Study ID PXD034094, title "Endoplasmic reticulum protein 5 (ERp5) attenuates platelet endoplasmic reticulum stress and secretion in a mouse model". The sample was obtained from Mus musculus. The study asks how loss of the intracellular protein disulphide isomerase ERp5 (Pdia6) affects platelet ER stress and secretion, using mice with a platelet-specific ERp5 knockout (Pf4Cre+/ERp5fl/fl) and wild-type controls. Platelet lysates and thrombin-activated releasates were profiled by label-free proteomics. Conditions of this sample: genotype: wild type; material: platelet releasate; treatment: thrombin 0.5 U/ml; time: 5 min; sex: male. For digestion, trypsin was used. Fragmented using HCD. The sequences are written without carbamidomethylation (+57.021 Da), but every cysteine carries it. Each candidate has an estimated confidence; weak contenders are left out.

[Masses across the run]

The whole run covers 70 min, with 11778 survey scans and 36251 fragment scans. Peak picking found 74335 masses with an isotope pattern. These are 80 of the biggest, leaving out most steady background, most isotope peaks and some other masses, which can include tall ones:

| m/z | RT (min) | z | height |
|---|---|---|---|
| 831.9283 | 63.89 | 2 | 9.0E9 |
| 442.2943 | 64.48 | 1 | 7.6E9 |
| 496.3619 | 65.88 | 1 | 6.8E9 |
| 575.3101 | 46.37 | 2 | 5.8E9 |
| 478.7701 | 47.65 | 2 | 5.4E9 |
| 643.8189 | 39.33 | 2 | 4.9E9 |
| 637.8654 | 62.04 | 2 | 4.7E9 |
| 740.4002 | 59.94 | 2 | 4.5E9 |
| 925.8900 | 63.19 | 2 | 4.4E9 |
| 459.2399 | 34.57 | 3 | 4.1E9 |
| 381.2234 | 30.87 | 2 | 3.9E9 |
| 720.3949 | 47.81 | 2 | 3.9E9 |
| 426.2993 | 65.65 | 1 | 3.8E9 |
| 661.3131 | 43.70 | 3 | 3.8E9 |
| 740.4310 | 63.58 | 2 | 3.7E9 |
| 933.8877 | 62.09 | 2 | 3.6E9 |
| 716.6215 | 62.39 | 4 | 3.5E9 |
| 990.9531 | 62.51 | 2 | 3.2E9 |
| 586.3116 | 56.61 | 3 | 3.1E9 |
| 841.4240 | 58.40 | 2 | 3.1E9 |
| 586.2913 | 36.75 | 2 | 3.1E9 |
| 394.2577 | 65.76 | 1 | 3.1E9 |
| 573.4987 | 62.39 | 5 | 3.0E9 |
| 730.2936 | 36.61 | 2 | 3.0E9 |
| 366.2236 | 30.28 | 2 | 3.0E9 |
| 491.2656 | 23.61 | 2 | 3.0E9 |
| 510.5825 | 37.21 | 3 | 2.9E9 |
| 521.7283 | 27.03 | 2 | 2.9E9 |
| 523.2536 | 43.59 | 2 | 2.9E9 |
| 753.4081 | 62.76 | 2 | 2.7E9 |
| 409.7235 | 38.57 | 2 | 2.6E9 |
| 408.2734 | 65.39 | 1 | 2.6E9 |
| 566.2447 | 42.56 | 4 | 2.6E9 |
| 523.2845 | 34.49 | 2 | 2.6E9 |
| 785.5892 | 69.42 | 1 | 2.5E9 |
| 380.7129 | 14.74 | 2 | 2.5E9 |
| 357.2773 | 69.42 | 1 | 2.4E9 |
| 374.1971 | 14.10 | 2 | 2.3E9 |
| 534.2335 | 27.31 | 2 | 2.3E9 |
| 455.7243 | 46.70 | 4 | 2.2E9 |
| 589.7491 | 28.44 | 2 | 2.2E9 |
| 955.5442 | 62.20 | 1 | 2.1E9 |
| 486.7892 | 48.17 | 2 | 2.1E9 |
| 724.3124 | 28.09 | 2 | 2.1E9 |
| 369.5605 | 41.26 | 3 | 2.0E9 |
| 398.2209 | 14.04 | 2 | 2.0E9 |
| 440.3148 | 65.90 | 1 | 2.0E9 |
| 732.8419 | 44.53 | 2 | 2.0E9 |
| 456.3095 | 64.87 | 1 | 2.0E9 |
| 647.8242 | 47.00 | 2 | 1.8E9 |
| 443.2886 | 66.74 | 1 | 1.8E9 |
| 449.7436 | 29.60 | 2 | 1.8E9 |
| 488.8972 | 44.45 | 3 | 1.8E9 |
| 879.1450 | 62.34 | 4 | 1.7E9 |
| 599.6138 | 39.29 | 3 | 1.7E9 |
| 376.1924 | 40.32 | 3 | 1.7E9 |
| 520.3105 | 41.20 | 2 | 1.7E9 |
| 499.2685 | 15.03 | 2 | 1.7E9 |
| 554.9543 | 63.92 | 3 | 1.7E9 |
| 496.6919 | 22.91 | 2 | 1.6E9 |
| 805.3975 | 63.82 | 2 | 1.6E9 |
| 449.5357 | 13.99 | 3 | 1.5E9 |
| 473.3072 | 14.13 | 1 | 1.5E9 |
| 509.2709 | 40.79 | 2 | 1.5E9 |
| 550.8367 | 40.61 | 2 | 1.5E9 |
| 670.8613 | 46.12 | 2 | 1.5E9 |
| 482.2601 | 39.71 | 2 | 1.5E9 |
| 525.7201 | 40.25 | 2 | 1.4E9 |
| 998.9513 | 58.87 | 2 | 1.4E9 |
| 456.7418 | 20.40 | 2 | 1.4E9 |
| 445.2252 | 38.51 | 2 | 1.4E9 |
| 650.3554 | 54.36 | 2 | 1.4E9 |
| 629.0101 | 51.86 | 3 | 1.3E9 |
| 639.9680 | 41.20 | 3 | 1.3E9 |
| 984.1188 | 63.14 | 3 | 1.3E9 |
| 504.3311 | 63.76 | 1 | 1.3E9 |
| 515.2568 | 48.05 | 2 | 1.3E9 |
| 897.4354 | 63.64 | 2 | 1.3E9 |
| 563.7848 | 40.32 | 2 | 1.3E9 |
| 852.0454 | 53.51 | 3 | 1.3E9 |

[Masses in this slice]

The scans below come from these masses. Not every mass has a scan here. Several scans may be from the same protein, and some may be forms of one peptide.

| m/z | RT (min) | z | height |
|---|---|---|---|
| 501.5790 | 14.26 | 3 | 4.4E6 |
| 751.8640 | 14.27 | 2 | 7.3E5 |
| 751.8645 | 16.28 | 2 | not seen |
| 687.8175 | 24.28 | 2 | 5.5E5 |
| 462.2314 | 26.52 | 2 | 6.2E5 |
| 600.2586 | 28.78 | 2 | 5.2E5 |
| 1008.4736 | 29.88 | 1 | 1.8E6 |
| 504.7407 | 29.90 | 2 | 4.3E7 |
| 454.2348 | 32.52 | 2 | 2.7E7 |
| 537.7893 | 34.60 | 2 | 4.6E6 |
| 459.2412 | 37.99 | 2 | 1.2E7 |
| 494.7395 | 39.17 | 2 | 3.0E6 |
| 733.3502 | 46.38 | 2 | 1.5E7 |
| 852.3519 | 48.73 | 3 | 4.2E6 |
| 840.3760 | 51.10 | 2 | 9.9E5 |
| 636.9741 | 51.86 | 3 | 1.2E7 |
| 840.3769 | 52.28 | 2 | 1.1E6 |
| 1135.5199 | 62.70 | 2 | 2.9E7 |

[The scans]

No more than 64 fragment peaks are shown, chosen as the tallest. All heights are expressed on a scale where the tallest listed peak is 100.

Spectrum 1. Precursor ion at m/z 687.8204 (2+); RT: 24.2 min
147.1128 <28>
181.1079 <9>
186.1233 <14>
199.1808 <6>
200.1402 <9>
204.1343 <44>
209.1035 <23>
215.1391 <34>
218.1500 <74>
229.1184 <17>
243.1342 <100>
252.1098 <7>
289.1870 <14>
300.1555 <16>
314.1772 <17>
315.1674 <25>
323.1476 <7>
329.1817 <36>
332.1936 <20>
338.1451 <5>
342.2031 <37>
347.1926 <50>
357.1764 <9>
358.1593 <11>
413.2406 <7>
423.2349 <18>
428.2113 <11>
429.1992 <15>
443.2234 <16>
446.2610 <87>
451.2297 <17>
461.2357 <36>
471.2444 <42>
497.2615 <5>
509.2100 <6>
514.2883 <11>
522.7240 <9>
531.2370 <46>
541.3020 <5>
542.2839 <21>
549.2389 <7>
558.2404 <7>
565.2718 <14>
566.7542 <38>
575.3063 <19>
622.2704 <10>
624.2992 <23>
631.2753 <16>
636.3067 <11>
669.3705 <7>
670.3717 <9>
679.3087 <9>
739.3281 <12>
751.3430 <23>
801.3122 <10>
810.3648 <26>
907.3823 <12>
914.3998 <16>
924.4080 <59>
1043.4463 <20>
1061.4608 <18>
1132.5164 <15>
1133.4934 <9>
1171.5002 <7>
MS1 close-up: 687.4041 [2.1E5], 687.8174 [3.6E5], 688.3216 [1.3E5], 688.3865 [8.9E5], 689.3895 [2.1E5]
Proposed peptide: IEAHNADYEQGK 0.99
Source protein: Protein CTLA-2-alpha (Ctla2a, P12399)
What each peak is: {"147.11": "y1", "181.11": "internal-AH-CO", "186.12": "y2-H2O", "204.13": "y2", "209.10": "internal-AH", "215.14": "a2", "243.13": "b2", "252.11": "internal-HN", "315.17": "y3-NH3", "323.15": "internal-AHN", "332.19": "y3", "338.15": "internal-EAH", "423.23": "a4", "443.22": "y4-H2O", "451.23": "b4", "461.24": "y4", "522.72": "y9-NH3++", "531.24": "y9++", "558.24": "y10-NH3++", "565.27": "b5", "566.75": "y10++", "622.27": "y11-H2O++", "624.30": "y5", "631.28": "y11++", "636.31": "b6", "679.31": "p-NH3++", "739.33": "y6", "751.34": "b7", "810.36": "y7", "907.38": "y8-NH3", "914.40": "b8", "924.41": "y8", "1043.45": "b9", "1061.46": "y9", "1171.50": "b10"}

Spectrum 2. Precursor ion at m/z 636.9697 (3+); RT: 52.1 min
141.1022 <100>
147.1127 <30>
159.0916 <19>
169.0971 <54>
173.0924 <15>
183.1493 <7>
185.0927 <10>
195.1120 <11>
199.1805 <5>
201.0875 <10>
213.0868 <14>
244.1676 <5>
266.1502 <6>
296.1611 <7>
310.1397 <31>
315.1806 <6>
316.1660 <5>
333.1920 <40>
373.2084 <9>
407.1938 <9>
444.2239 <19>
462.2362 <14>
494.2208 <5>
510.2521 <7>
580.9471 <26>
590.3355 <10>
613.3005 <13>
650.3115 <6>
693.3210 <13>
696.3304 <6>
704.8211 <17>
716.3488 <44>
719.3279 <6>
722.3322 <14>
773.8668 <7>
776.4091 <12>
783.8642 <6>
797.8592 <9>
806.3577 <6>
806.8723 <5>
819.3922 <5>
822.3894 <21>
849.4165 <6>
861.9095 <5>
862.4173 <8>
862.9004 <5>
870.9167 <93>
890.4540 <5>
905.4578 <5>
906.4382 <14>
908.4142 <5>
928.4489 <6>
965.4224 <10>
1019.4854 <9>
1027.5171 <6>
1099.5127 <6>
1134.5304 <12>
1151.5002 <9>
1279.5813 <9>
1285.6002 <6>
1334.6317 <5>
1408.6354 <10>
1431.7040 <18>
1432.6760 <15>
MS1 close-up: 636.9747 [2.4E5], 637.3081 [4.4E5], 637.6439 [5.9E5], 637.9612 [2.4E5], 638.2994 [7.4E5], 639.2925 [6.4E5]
Proposed peptide: APPPDPSLDNEWKEWK 0.90
Source protein: Protein CTLA-2-alpha (Ctla2a, P12399)
What each peak is: {"141.10": "a2", "147.11": "y1", "159.09": "W immonium", "169.10": "b2", "185.09": "internal-PS", "195.11": "internal-PP", "213.09": "internal-PD", "266.15": "b3", "310.14": "internal-PPD", "315.18": "y2-H2O", "316.17": "y2-NH3", "333.19": "y2", "407.19": "internal-PPPD", "444.22": "y3-H2O", "462.24": "y3", "510.25": "y7++", "580.95": "y14+++", "590.34": "y4", "613.30": "y15+++", "716.35": "y11++", "773.87": "y12++", "776.41": "y5", "822.39": "y13++", "861.91": "y14-H2O++", "862.42": "y14-H2O++ isotope", "870.92": "y14++", "905.46": "y6", "1019.49": "y7", "1134.53": "y8", "1334.63": "y10", "1431.70": "y11"}

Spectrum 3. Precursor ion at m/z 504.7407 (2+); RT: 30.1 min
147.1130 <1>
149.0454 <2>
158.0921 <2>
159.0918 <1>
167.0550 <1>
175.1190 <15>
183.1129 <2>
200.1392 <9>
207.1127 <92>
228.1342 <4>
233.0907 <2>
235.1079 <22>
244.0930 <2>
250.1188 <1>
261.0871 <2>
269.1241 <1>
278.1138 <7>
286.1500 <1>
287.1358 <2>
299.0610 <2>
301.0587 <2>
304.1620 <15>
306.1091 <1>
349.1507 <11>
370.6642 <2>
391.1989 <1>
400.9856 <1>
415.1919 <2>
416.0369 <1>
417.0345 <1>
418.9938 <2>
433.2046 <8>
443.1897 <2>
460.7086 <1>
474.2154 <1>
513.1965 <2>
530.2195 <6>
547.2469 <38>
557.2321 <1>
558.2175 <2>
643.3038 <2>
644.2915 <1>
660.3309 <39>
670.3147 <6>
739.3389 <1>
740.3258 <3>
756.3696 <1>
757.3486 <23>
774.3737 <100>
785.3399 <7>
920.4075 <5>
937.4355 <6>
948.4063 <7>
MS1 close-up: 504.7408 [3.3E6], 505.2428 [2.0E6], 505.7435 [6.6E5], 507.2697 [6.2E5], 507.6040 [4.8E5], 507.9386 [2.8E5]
Proposed peptide: AYNLNEER 0.99
Source protein: Protein CTLA-2-alpha (Ctla2a, P12399)
What each peak is: {"158.09": "y1-NH3", "175.12": "y1", "200.14": "internal-NL-CO", "207.11": "a2", "228.13": "internal-NL", "235.11": "b2", "244.09": "internal-NE", "250.12": "internal-YN-CO", "278.11": "internal-YN", "286.15": "y2-H2O", "287.14": "y2-NH3", "304.16": "y2", "349.15": "b3", "391.20": "internal-YNL", "415.19": "y3-H2O", "433.20": "y3", "460.71": "y7-NH3++", "530.22": "y4-NH3", "547.25": "y4", "643.30": "y5-NH3", "660.33": "y5", "756.37": "y6-H2O", "757.35": "y6-NH3", "774.37": "y6", "920.41": "y7-NH3", "937.44": "y7"}

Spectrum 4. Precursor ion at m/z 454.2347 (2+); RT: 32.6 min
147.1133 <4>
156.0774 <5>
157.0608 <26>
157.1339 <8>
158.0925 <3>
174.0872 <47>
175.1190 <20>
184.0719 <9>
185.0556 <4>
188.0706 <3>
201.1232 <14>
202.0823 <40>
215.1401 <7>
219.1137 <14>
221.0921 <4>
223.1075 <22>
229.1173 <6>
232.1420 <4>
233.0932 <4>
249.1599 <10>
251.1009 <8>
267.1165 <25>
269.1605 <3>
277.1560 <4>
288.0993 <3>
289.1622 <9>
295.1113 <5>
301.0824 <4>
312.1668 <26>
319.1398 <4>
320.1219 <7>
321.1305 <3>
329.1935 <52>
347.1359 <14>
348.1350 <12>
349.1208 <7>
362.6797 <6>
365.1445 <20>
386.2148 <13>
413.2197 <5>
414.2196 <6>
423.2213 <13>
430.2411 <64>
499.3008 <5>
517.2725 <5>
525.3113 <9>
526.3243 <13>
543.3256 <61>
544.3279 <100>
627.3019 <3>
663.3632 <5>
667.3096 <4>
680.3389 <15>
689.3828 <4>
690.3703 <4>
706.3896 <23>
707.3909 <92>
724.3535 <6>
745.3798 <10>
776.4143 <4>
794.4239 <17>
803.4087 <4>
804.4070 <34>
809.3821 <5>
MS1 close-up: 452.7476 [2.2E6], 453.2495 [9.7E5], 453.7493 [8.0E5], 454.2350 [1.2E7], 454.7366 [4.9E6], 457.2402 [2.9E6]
Proposed peptide: NSYLTPGR 0.99
Source protein: Protein CTLA-2-alpha (Ctla2a, P12399) (or a close relative)
What each peak is: {"158.09": "y1-NH3", "174.09": "a2", "175.12": "y1", "184.07": "b2-H2O", "185.06": "b2-NH3", "202.08": "b2", "215.14": "internal-LT", "223.11": "internal-SY-CO", "232.14": "y2", "233.09": "internal-SY-H2O", "249.16": "internal-YL-CO", "251.10": "internal-SY", "277.16": "internal-YL", "312.17": "y3-NH3", "329.19": "y3", "347.14": "b3-H2O", "365.14": "b3", "430.24": "y4", "525.31": "y5-H2O", "543.33": "y5", "706.39": "y6"}

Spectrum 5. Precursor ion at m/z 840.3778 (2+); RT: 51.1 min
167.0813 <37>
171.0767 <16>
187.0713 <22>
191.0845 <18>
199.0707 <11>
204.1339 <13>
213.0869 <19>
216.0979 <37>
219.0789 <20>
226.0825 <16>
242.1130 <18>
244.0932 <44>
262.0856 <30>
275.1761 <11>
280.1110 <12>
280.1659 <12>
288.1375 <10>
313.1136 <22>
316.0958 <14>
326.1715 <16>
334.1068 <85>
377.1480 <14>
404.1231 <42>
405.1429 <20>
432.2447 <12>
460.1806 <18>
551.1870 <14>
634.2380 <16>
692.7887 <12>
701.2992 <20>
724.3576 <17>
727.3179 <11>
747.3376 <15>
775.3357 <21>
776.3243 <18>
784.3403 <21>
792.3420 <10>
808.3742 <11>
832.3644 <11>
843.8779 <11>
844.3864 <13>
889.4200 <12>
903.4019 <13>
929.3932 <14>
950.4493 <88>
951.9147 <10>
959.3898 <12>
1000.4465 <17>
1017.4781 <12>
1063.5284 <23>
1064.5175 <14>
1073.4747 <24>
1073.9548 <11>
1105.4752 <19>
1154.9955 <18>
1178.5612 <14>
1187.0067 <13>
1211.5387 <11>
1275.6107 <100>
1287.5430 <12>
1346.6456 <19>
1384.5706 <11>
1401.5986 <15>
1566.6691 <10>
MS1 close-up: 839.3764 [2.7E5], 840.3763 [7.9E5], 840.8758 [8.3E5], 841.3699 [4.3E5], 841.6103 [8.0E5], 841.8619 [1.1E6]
Proposed peptide: GEM[Oxidation]APDLPEYEDLGK 0.99
Source protein: Protein CTLA-2-alpha (Ctla2a, P12399) (or a close relative)
What each peak is: {"187.07": "b2", "204.13": "y2", "316.10": "b3-H2O", "326.17": "internal-PDL", "334.11": "b3", "377.15": "a4", "405.14": "b4", "432.24": "y4", "634.24": "internal-PEYED", "724.36": "y6", "747.34": "y13++", "808.37": "p-CH4SO++", "950.45": "y8", "1063.53": "y9", "1178.56": "y10", "1275.61": "y11", "1346.65": "y12"}

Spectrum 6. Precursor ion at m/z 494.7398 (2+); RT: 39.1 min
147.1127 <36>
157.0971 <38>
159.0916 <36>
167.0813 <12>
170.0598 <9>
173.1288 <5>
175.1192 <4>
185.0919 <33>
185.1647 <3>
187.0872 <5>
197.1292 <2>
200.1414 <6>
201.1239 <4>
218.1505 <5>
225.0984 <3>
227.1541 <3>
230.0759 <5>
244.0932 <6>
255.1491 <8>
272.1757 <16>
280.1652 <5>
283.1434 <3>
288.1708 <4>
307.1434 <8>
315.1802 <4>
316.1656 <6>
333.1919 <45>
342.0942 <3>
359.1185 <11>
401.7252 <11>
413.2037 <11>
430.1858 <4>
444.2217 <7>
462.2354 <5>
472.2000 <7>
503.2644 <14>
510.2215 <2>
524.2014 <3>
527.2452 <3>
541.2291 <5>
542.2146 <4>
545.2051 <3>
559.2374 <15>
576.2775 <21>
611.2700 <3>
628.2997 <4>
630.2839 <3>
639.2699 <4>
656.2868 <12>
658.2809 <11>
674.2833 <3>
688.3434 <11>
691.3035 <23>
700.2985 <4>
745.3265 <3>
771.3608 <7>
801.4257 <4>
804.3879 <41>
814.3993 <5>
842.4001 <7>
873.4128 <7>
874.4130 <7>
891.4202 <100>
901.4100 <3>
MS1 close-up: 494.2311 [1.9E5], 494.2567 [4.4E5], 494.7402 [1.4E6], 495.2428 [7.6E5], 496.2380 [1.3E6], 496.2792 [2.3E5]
Relative to scan 2, the neutral mass is about 920.42 Da lighter. Shared peaks include scan 2's y1, y2 and y3.
Proposed peptide: PSLDNEWK 0.99
Source protein: Protein CTLA-2-alpha (Ctla2a, P12399) (or a close relative)
What each peak is: {"147.11": "y1", "157.10": "a2", "159.09": "W immonium", "167.08": "b2-H2O", "173.13": "internal-SL-CO", "185.09": "b2", "201.12": "internal-SL", "230.08": "internal-DN", "244.09": "internal-NE", "280.17": "b3-H2O", "315.18": "y2-H2O", "316.17": "y2-NH3", "333.19": "y2", "359.12": "internal-DNE", "413.20": "b4", "444.22": "y3-H2O", "462.24": "y3", "472.20": "internal-LDNE", "510.22": "b5-NH3", "527.25": "b5", "576.28": "y4", "656.29": "b6", "674.28": "y5-NH3", "691.30": "y5", "804.39": "y6", "873.41": "y7-H2O", "874.41": "y7-H2O isotope", "891.42": "y7"}

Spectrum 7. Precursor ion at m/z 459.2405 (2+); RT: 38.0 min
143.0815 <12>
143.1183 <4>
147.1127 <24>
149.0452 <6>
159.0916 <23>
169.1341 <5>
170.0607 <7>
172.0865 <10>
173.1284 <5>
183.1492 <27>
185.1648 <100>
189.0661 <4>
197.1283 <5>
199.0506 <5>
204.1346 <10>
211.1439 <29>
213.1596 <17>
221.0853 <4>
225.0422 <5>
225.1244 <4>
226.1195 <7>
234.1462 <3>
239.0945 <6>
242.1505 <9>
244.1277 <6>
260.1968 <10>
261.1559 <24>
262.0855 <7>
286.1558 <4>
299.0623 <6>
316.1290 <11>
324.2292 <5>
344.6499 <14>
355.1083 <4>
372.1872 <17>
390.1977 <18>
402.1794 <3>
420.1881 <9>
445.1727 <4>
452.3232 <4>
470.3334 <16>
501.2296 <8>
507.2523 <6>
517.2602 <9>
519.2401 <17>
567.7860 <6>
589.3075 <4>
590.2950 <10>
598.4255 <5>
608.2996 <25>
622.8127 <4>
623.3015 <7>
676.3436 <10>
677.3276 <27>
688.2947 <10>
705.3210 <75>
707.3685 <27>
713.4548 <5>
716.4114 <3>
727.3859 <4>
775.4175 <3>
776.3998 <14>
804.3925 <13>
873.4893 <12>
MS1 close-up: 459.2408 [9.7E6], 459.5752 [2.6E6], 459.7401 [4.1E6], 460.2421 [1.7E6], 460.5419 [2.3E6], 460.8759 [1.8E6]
Proposed peptide: LVWEENK 0.99
Source protein: Protein CTLA-2-alpha (Ctla2a, P12399)
What each peak is: {"147.11": "y1", "159.09": "W immonium", "185.16": "a2", "213.16": "b2", "244.13": "y2-NH3", "261.16": "y2", "286.16": "internal-VW", "316.13": "internal-WE", "344.65": "y5-NH3++", "372.19": "y3-H2O", "390.20": "y3", "445.17": "internal-WEE", "501.23": "y4-H2O", "519.24": "y4", "688.29": "y5-NH3", "705.32": "y5", "804.39": "y6"}
Probable co-eluting peptide: LQTCCDKPLLK [z=3] - b2 242.15, y2 260.20, y4 470.33, y5 598.43, y6 713.45, y7 873.49

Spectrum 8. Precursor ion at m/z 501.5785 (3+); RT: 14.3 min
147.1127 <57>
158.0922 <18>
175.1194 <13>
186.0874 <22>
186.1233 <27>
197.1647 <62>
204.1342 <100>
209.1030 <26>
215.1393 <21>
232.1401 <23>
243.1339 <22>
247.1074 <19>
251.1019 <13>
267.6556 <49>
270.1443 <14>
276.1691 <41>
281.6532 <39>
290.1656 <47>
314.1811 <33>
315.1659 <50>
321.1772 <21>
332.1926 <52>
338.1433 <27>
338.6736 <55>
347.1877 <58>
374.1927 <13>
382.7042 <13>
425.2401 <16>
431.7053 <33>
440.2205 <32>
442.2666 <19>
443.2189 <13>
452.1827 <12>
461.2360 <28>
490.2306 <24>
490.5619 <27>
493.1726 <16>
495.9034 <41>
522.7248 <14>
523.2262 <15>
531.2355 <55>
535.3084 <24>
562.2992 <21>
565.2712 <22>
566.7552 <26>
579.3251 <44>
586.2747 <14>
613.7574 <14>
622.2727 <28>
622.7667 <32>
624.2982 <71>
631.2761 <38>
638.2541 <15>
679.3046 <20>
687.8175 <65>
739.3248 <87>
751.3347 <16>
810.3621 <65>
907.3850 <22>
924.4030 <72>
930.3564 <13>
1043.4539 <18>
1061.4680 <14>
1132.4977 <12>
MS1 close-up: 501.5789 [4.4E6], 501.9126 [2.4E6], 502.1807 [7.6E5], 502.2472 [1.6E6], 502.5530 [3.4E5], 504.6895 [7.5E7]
Relative to scan 1, the neutral mass is about 128.09 Da heavier. Shared peaks include scan 1's y5, y6, y7, y8, y9, y9++, y10++ and y11++. Moved by the same mass: that scan's b4 to 579.33 (b5 here).
Proposed peptide: KIEAHNADYEQGK 0.99
Source protein: Protein CTLA-2-alpha (Ctla2a, P12399)
What each peak is: {"147.11": "y1", "158.09": "internal-NA-CO", "186.09": "internal-NA", "186.12": "y2-H2O", "204.13": "y2", "209.10": "internal-AH", "215.14": "internal-IE-CO", "243.13": "internal-IE", "281.65": "b5-NH3++", "290.17": "b5++", "314.18": "y3-H2O", "315.17": "y3-NH3", "332.19": "y3", "338.14": "internal-EAH", "338.67": "b6-NH3++", "347.19": "b6++", "374.19": "b7-NH3++", "382.70": "b7++", "425.24": "b4-NH3", "431.71": "b8-NH3++", "440.22": "b8++", "442.27": "b4", "461.24": "y4", "495.90": "p-NH3+++", "522.72": "y9-NH3++", "523.23": "y9-NH3++ isotope", "531.24": "y9++", "562.30": "b5-NH3", "566.76": "y10++", "579.33": "b5", "586.27": "b10++", "622.27": "y11-H2O++", "622.77": "y11-NH3++", "624.30": "y5", "631.28": "y11++", "679.30": "y12-NH3++", "687.82": "y12++", "739.32": "y6", "810.36": "y7", "907.39": "y8-NH3", "924.40": "y8", "1043.45": "y9-H2O", "1061.47": "y9", "1132.50": "y10"}

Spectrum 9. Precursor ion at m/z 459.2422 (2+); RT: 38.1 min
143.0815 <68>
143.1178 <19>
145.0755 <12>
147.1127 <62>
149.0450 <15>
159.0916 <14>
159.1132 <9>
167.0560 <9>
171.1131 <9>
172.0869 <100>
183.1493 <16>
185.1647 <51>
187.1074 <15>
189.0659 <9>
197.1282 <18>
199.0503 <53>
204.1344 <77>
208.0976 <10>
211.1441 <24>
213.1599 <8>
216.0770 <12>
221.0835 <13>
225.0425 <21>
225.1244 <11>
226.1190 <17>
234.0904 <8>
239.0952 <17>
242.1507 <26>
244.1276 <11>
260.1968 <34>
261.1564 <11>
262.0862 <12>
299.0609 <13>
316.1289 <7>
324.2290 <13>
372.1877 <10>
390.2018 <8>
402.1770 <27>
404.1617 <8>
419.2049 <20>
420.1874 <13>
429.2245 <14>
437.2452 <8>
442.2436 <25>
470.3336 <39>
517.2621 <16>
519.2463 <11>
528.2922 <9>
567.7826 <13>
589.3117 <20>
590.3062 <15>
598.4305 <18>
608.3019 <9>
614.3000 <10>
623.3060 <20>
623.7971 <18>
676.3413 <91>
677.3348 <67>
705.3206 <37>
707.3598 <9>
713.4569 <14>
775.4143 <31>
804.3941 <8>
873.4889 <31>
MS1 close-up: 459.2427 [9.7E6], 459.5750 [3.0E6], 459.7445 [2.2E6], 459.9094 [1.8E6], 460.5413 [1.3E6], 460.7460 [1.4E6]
Same precursor as scan 7 and at about the same time. Shared peaks include scan 7's b2, y1, y2, y3, y4, y5 and y6.
Proposed peptide: LVWEENK 0.90
Source protein: Protein CTLA-2-alpha (Ctla2a, P12399)
What each peak is: {"147.11": "y1", "159.09": "W immonium", "185.16": "a2", "213.16": "b2", "244.13": "y2-NH3", "261.16": "y2", "372.19": "y3-H2O", "390.20": "y3", "519.25": "y4", "528.29": "b4", "705.32": "y5", "804.39": "y6"}

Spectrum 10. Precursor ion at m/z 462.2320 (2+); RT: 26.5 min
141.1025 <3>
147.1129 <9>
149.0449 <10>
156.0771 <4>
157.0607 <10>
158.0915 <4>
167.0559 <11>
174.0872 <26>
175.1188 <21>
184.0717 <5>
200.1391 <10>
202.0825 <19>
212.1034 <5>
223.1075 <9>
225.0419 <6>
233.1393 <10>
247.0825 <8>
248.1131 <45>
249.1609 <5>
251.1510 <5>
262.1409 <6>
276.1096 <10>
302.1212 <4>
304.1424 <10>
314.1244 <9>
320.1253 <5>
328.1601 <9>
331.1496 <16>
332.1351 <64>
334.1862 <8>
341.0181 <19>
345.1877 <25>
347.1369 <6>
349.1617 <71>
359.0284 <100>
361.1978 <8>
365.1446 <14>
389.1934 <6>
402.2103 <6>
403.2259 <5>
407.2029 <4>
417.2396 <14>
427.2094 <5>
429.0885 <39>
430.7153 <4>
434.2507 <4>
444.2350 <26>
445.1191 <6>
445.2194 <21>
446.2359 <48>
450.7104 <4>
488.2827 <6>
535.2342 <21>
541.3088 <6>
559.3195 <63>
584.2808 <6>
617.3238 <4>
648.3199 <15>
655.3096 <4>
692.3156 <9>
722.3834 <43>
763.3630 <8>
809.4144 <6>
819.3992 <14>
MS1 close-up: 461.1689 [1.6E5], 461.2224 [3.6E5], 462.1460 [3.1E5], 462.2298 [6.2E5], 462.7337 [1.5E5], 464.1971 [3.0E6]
Against scan 4, this peptide measures about 15.99 Da heavier. Recurring here: that scan's b2, b3 and y1. Moved by the same mass: scan 4's y3 to 345.19, y4 to 446.24, y5 to 559.32, y6 to 722.38.
Proposed peptide: NSYLTP[Oxidation]GR 0.75
Source protein: Protein CTLA-2-alpha (Ctla2a, P12399) (or a close relative), if the peptide is right
What each peak is: {"158.09": "y1-NH3", "174.09": "a2", "175.12": "y1", "184.07": "b2-H2O", "202.08": "b2", "328.16": "y3-NH3", "345.19": "y3", "347.14": "b3-H2O", "365.14": "b3", "446.24": "y4", "541.31": "y5-H2O", "559.32": "y5", "722.38": "y6", "809.41": "y7"}

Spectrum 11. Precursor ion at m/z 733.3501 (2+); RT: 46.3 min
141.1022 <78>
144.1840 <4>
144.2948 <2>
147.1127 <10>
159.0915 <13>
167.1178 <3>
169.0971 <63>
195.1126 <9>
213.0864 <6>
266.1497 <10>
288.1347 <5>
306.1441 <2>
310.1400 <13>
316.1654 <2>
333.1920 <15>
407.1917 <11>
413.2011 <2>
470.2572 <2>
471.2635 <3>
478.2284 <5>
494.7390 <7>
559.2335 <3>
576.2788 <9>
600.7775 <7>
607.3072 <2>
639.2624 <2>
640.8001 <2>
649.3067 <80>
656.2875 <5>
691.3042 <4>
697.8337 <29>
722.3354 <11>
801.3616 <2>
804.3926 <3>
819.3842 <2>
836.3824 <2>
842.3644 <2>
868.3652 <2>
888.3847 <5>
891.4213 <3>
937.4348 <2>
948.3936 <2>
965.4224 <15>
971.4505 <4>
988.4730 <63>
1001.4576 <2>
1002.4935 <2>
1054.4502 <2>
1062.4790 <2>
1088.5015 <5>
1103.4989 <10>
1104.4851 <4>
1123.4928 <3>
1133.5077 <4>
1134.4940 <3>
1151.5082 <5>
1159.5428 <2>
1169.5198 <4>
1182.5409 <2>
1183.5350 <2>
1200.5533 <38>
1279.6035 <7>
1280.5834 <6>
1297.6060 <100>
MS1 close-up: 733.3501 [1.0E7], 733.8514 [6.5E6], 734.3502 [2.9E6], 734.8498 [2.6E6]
Compared with scan 2, this peptide measures about 443.20 Da lighter. Shared peaks include that scan's b2, b3, y1 and y2. Moved by the same mass, divided by the ion's charge: that scan's y7 to 576.28 (y4 here), y10 to 891.42 (y7 here), y11++ to 494.74 (y8++ here), y13++ to 600.78 (y10++ here), y14++ to 649.31 (y11++ here).
Proposed peptide: APPPDPSLDNEWK 0.99
Source protein: Protein CTLA-2-alpha (Ctla2a, P12399)
What each peak is: {"141.10": "a2", "147.11": "y1", "159.09": "W immonium", "167.12": "internal-PP-CO", "169.10": "b2", "195.11": "internal-PP", "213.09": "internal-PD", "266.15": "b3", "310.14": "internal-PPD", "316.17": "y2-NH3", "333.19": "y2", "407.19": "internal-PPPD", "413.20": "internal-DPSL", "478.23": "b5", "494.74": "y8++", "576.28": "y4", "600.78": "y10++", "607.31": "internal-PPDPSL", "649.31": "y11++", "656.29": "internal-PSLDNE", "691.30": "y5", "697.83": "y12++", "804.39": "y6", "891.42": "y7", "971.45": "y8-NH3", "988.47": "y8", "1103.50": "y9", "1133.51": "b11", "1182.54": "y10-H2O", "1183.54": "y10-NH3", "1200.55": "y10", "1279.60": "y11-H2O", "1280.58": "y11-NH3", "1297.61": "y11"}

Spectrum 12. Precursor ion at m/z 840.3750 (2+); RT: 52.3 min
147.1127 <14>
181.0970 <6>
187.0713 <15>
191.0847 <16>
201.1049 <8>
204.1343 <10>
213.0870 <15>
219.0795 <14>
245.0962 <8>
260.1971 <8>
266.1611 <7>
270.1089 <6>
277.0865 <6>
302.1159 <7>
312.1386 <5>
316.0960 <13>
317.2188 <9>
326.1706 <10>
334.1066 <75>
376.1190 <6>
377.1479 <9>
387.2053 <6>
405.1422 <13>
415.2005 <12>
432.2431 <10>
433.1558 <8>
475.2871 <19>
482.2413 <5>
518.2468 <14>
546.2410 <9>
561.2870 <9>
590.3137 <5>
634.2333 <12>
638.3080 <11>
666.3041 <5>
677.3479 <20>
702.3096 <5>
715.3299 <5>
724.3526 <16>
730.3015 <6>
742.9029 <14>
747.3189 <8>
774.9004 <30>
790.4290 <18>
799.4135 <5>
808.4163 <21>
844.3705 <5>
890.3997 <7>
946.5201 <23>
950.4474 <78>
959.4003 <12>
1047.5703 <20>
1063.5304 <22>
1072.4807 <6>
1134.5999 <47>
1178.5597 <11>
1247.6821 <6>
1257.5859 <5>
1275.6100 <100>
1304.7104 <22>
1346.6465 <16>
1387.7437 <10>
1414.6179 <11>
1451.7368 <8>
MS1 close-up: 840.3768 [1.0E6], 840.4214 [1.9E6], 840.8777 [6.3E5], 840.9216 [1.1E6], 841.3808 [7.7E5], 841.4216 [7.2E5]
Same precursor as scan 5. The peaks in common include scan 5's y2, y4, y6, y8, y9, y10, y11 and y12.
Proposed peptide: GEM[Oxidation]APDLPEYEDLGK 0.99
Source protein: Protein CTLA-2-alpha (Ctla2a, P12399) (or a close relative)
What each peak is: {"147.11": "y1", "187.07": "b2", "191.08": "internal-M[Oxidation]A-CO", "204.13": "y2", "213.09": "internal-PD", "219.08": "internal-M[Oxidation]A", "270.11": "b3-CH4SO", "277.09": "internal-EM[Oxidation]", "316.10": "b3-H2O", "317.22": "y3", "326.17": "internal-PDL", "334.11": "b3", "377.15": "a4", "405.14": "b4", "432.24": "y4", "561.29": "y5", "634.23": "internal-PEYED", "638.31": "y11++", "702.31": "a7", "715.33": "internal-PDLPEY", "724.35": "y6", "730.30": "b7", "747.32": "internal-PEYEDL", "950.45": "y8", "1063.53": "y9", "1178.56": "y10", "1275.61": "y11", "1346.65": "y12"}
Probable co-eluting peptide: MPM[Oxidation]GLSTGVISDSQIK [z=2] - y2 260.20, b4 433.16, y4 475.29, b5 546.24, y5 590.31, y6 677.35, y7 790.43, y9 946.52, y10 1047.57, y11 1134.60, y12 1247.68, y13 1304.71, y14 1451.74

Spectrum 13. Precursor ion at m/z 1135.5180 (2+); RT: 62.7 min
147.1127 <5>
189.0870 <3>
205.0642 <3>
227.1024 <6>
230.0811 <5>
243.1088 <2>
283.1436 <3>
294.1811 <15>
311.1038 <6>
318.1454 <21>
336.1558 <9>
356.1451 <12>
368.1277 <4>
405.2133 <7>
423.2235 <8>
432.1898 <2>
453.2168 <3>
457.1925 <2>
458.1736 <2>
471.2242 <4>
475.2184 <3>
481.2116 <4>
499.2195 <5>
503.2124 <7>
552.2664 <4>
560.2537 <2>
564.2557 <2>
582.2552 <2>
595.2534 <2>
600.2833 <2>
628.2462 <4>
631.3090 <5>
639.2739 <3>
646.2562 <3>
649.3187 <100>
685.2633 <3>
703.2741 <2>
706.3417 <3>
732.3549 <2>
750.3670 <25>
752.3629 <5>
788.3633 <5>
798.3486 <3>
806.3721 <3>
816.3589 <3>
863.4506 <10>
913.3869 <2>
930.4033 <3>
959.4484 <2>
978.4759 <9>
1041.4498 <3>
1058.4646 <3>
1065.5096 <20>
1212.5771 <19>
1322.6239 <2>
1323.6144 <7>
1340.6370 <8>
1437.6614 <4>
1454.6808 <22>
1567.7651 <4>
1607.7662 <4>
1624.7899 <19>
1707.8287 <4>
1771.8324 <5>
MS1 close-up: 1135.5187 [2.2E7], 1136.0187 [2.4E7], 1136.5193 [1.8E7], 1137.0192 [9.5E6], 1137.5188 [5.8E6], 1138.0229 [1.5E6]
Proposed peptide: TSFYM[Oxidation]GLNQFSDLTPEEFK 0.99
Source protein: Protein CTLA-2-alpha (Ctla2a, P12399)
What each peak is: {"147.11": "y1", "189.09": "b2", "205.06": "internal-M[Oxidation]G", "227.10": "internal-PE", "243.11": "internal-NQ", "294.18": "y2", "311.10": "internal-YM[Oxidation]", "318.15": "b3-H2O", "336.16": "b3", "356.15": "internal-PEE", "368.13": "internal-YM[Oxidation]G", "405.21": "y3-H2O", "423.22": "y3", "432.19": "internal-M[Oxidation]GLN", "457.19": "internal-TPEE", "458.17": "internal-FYM[Oxidation]", "471.22": "a4", "481.21": "b4-H2O", "499.22": "b4", "503.21": "internal-PEEF", "552.27": "y4", "582.26": "b5-CH4SO", "628.25": "b5-H2O", "631.31": "y5-H2O", "639.27": "b6-CH4SO", "646.26": "b5", "649.32": "y5", "685.26": "b6-H2O", "703.27": "b6", "732.35": "y6-H2O", "750.37": "y6", "752.36": "b7-CH4SO", "788.36": "a7", "798.35": "b7-H2O", "816.36": "b7", "863.45": "y7", "930.40": "b8", "978.48": "y8", "1058.46": "b9", "1065.51": "y9", "1212.58": "y10", "1322.62": "y11-H2O", "1323.61": "y11-NH3", "1340.64": "y11", "1437.66": "y12-NH3", "1454.68": "y12", "1567.77": "y13", "1607.77": "y14-NH3", "1624.79": "y14", "1707.83": "y15-CH4SO", "1771.83": "y15"}

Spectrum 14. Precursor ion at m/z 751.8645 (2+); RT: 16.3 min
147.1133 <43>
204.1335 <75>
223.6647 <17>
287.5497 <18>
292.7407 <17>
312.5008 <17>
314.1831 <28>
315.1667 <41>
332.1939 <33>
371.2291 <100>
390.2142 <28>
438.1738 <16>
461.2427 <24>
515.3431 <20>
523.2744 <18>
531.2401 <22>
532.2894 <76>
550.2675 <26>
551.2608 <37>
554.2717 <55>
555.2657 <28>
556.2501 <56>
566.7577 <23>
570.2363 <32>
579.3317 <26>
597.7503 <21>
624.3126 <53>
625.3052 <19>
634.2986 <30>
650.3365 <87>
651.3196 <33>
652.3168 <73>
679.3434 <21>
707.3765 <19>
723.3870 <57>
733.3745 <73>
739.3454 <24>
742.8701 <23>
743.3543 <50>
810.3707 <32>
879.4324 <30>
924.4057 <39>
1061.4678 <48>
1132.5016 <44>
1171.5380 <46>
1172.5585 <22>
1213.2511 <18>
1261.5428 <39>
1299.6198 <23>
Same neutral mass as scan 8, at another charge, but 2 min later. Recurring here: scan 8's y3, y4, y7, y8, y9, y9++, y10 and y10++.
Proposed peptide: KIEAHNADYEQGK 0.99
Source protein: Protein CTLA-2-alpha (Ctla2a, P12399)
What each peak is: {"147.11": "y1", "204.13": "y2", "314.18": "y3-H2O", "315.17": "y3-NH3", "332.19": "y3", "371.23": "b3", "438.17": "internal-HNAD", "461.24": "y4", "531.24": "y9++", "566.76": "y10++", "579.33": "b5", "742.87": "p-H2O++", "743.35": "p-NH3++", "810.37": "y7", "879.43": "b8", "924.41": "y8", "1061.47": "y9", "1132.50": "y10", "1171.54": "b10", "1261.54": "y11", "1299.62": "b11"}

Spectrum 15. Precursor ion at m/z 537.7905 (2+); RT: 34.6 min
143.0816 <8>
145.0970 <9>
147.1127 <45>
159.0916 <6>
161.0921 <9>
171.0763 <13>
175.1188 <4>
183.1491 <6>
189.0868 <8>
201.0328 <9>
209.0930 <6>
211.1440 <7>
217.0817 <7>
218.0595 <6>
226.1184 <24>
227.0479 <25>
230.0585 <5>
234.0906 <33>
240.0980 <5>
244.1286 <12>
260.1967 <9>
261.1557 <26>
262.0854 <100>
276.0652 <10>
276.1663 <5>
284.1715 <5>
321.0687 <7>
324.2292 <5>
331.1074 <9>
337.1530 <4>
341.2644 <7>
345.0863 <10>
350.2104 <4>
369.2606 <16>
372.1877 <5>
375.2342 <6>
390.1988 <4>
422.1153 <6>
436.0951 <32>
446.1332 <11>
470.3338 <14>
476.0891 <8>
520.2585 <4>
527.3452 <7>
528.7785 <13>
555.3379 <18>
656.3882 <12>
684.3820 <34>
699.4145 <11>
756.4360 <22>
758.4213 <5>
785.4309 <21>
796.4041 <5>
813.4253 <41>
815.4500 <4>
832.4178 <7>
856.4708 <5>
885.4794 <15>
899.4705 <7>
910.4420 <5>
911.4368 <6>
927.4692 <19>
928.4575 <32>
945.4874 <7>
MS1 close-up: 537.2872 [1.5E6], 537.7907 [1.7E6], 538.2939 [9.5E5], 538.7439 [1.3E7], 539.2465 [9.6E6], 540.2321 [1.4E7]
Proposed peptide: RLVWEENK with an M+1 precursor 0.98
Source protein: Protein CTLA-2-alpha (Ctla2a, P12399)
What each peak is: {"147.11": "y1", "159.09": "W immonium", "244.13": "y2-NH3", "261.16": "y2", "341.26": "a3", "369.26": "b3", "372.19": "y3-H2O", "390.20": "y3", "527.35": "a4", "528.78": "p-NH3++", "555.34": "b4", "656.39": "a5", "684.38": "b5", "785.43": "a6", "796.40": "b6-NH3", "813.43": "b6", "899.47": "y7-H2O", "910.44": "b7-NH3", "927.47": "b7"}

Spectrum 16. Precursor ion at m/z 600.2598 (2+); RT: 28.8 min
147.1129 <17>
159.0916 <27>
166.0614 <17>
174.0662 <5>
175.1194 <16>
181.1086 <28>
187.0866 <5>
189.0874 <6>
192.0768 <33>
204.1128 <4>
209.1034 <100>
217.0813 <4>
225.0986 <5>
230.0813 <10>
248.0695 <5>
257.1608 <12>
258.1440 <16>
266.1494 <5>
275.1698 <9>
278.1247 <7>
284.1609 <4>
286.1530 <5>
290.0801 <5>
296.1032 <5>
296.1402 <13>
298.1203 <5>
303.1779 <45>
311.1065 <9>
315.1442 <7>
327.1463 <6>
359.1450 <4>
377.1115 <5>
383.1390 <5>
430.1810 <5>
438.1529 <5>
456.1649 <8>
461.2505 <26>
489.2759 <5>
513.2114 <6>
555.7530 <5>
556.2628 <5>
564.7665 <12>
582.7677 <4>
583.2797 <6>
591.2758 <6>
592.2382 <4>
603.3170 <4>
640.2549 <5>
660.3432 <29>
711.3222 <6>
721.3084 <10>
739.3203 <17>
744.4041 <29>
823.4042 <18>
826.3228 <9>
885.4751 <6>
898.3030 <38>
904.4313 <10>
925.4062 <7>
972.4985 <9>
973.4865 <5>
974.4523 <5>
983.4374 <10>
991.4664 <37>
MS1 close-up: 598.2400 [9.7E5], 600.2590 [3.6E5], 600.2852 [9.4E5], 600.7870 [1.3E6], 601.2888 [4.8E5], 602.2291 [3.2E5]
Proposed peptide: TN[Deamidated]CYGNSLNR 0.90
Source protein: Protein CTLA-2-alpha (Ctla2a, P12399)
What each peak is: {"175.12": "y1", "189.09": "a2", "217.08": "b2", "377.11": "b3", "489.28": "y4", "603.32": "y5", "660.34": "y6", "823.40": "y7", "983.44": "y8"}

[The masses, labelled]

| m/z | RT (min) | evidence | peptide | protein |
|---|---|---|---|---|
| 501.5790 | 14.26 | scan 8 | KIEAHNADYEQGK | Ctla2a |
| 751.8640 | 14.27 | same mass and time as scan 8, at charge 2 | KIEAHNADYEQGK | Ctla2a |
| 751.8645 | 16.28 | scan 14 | KIEAHNADYEQGK | Ctla2a |
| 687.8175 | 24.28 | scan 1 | IEAHNADYEQGK | Ctla2a |
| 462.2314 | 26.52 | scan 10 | NSYLTP[Oxidation]GR (uncertain) | Ctla2a (or a close relative), if the peptide is right |
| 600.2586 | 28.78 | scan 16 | TN[Deamidated]CYGNSLNR | Ctla2a |
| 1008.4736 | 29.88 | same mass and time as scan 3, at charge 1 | AYNLNEER | Ctla2a |
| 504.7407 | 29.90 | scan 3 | AYNLNEER | Ctla2a |
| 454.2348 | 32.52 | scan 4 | NSYLTPGR | Ctla2a (or a close relative) |
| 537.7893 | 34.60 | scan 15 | RLVWEENK with an M+1 precursor | Ctla2a |
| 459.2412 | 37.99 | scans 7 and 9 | LVWEENK | Ctla2a |
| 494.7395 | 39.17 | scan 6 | PSLDNEWK | Ctla2a (or a close relative) |
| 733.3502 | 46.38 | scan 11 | APPPDPSLDNEWK | Ctla2a |
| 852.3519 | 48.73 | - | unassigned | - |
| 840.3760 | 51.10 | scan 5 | GEM[Oxidation]APDLPEYEDLGK | Ctla2a (or a close relative) |
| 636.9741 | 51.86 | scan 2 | APPPDPSLDNEWKEWK | Ctla2a |
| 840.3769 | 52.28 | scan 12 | GEM[Oxidation]APDLPEYEDLGK | Ctla2a (or a close relative) |
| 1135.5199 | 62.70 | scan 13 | TSFYM[Oxidation]GLNQFSDLTPEEFK | Ctla2a |

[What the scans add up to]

- Scans 1, 2, 3, 4, 5, 6, 7, 8, 9, 11, 12, 13, 14, 15 and 16: 12 peptides of Protein CTLA-2-alpha (Ctla2a, P12399). These scans cover residues 29-44, 50-57, 60-67 and 69-133 of its 137 residues. 3 of the peptides could also come from a close relative. Scan 10 may belong here too.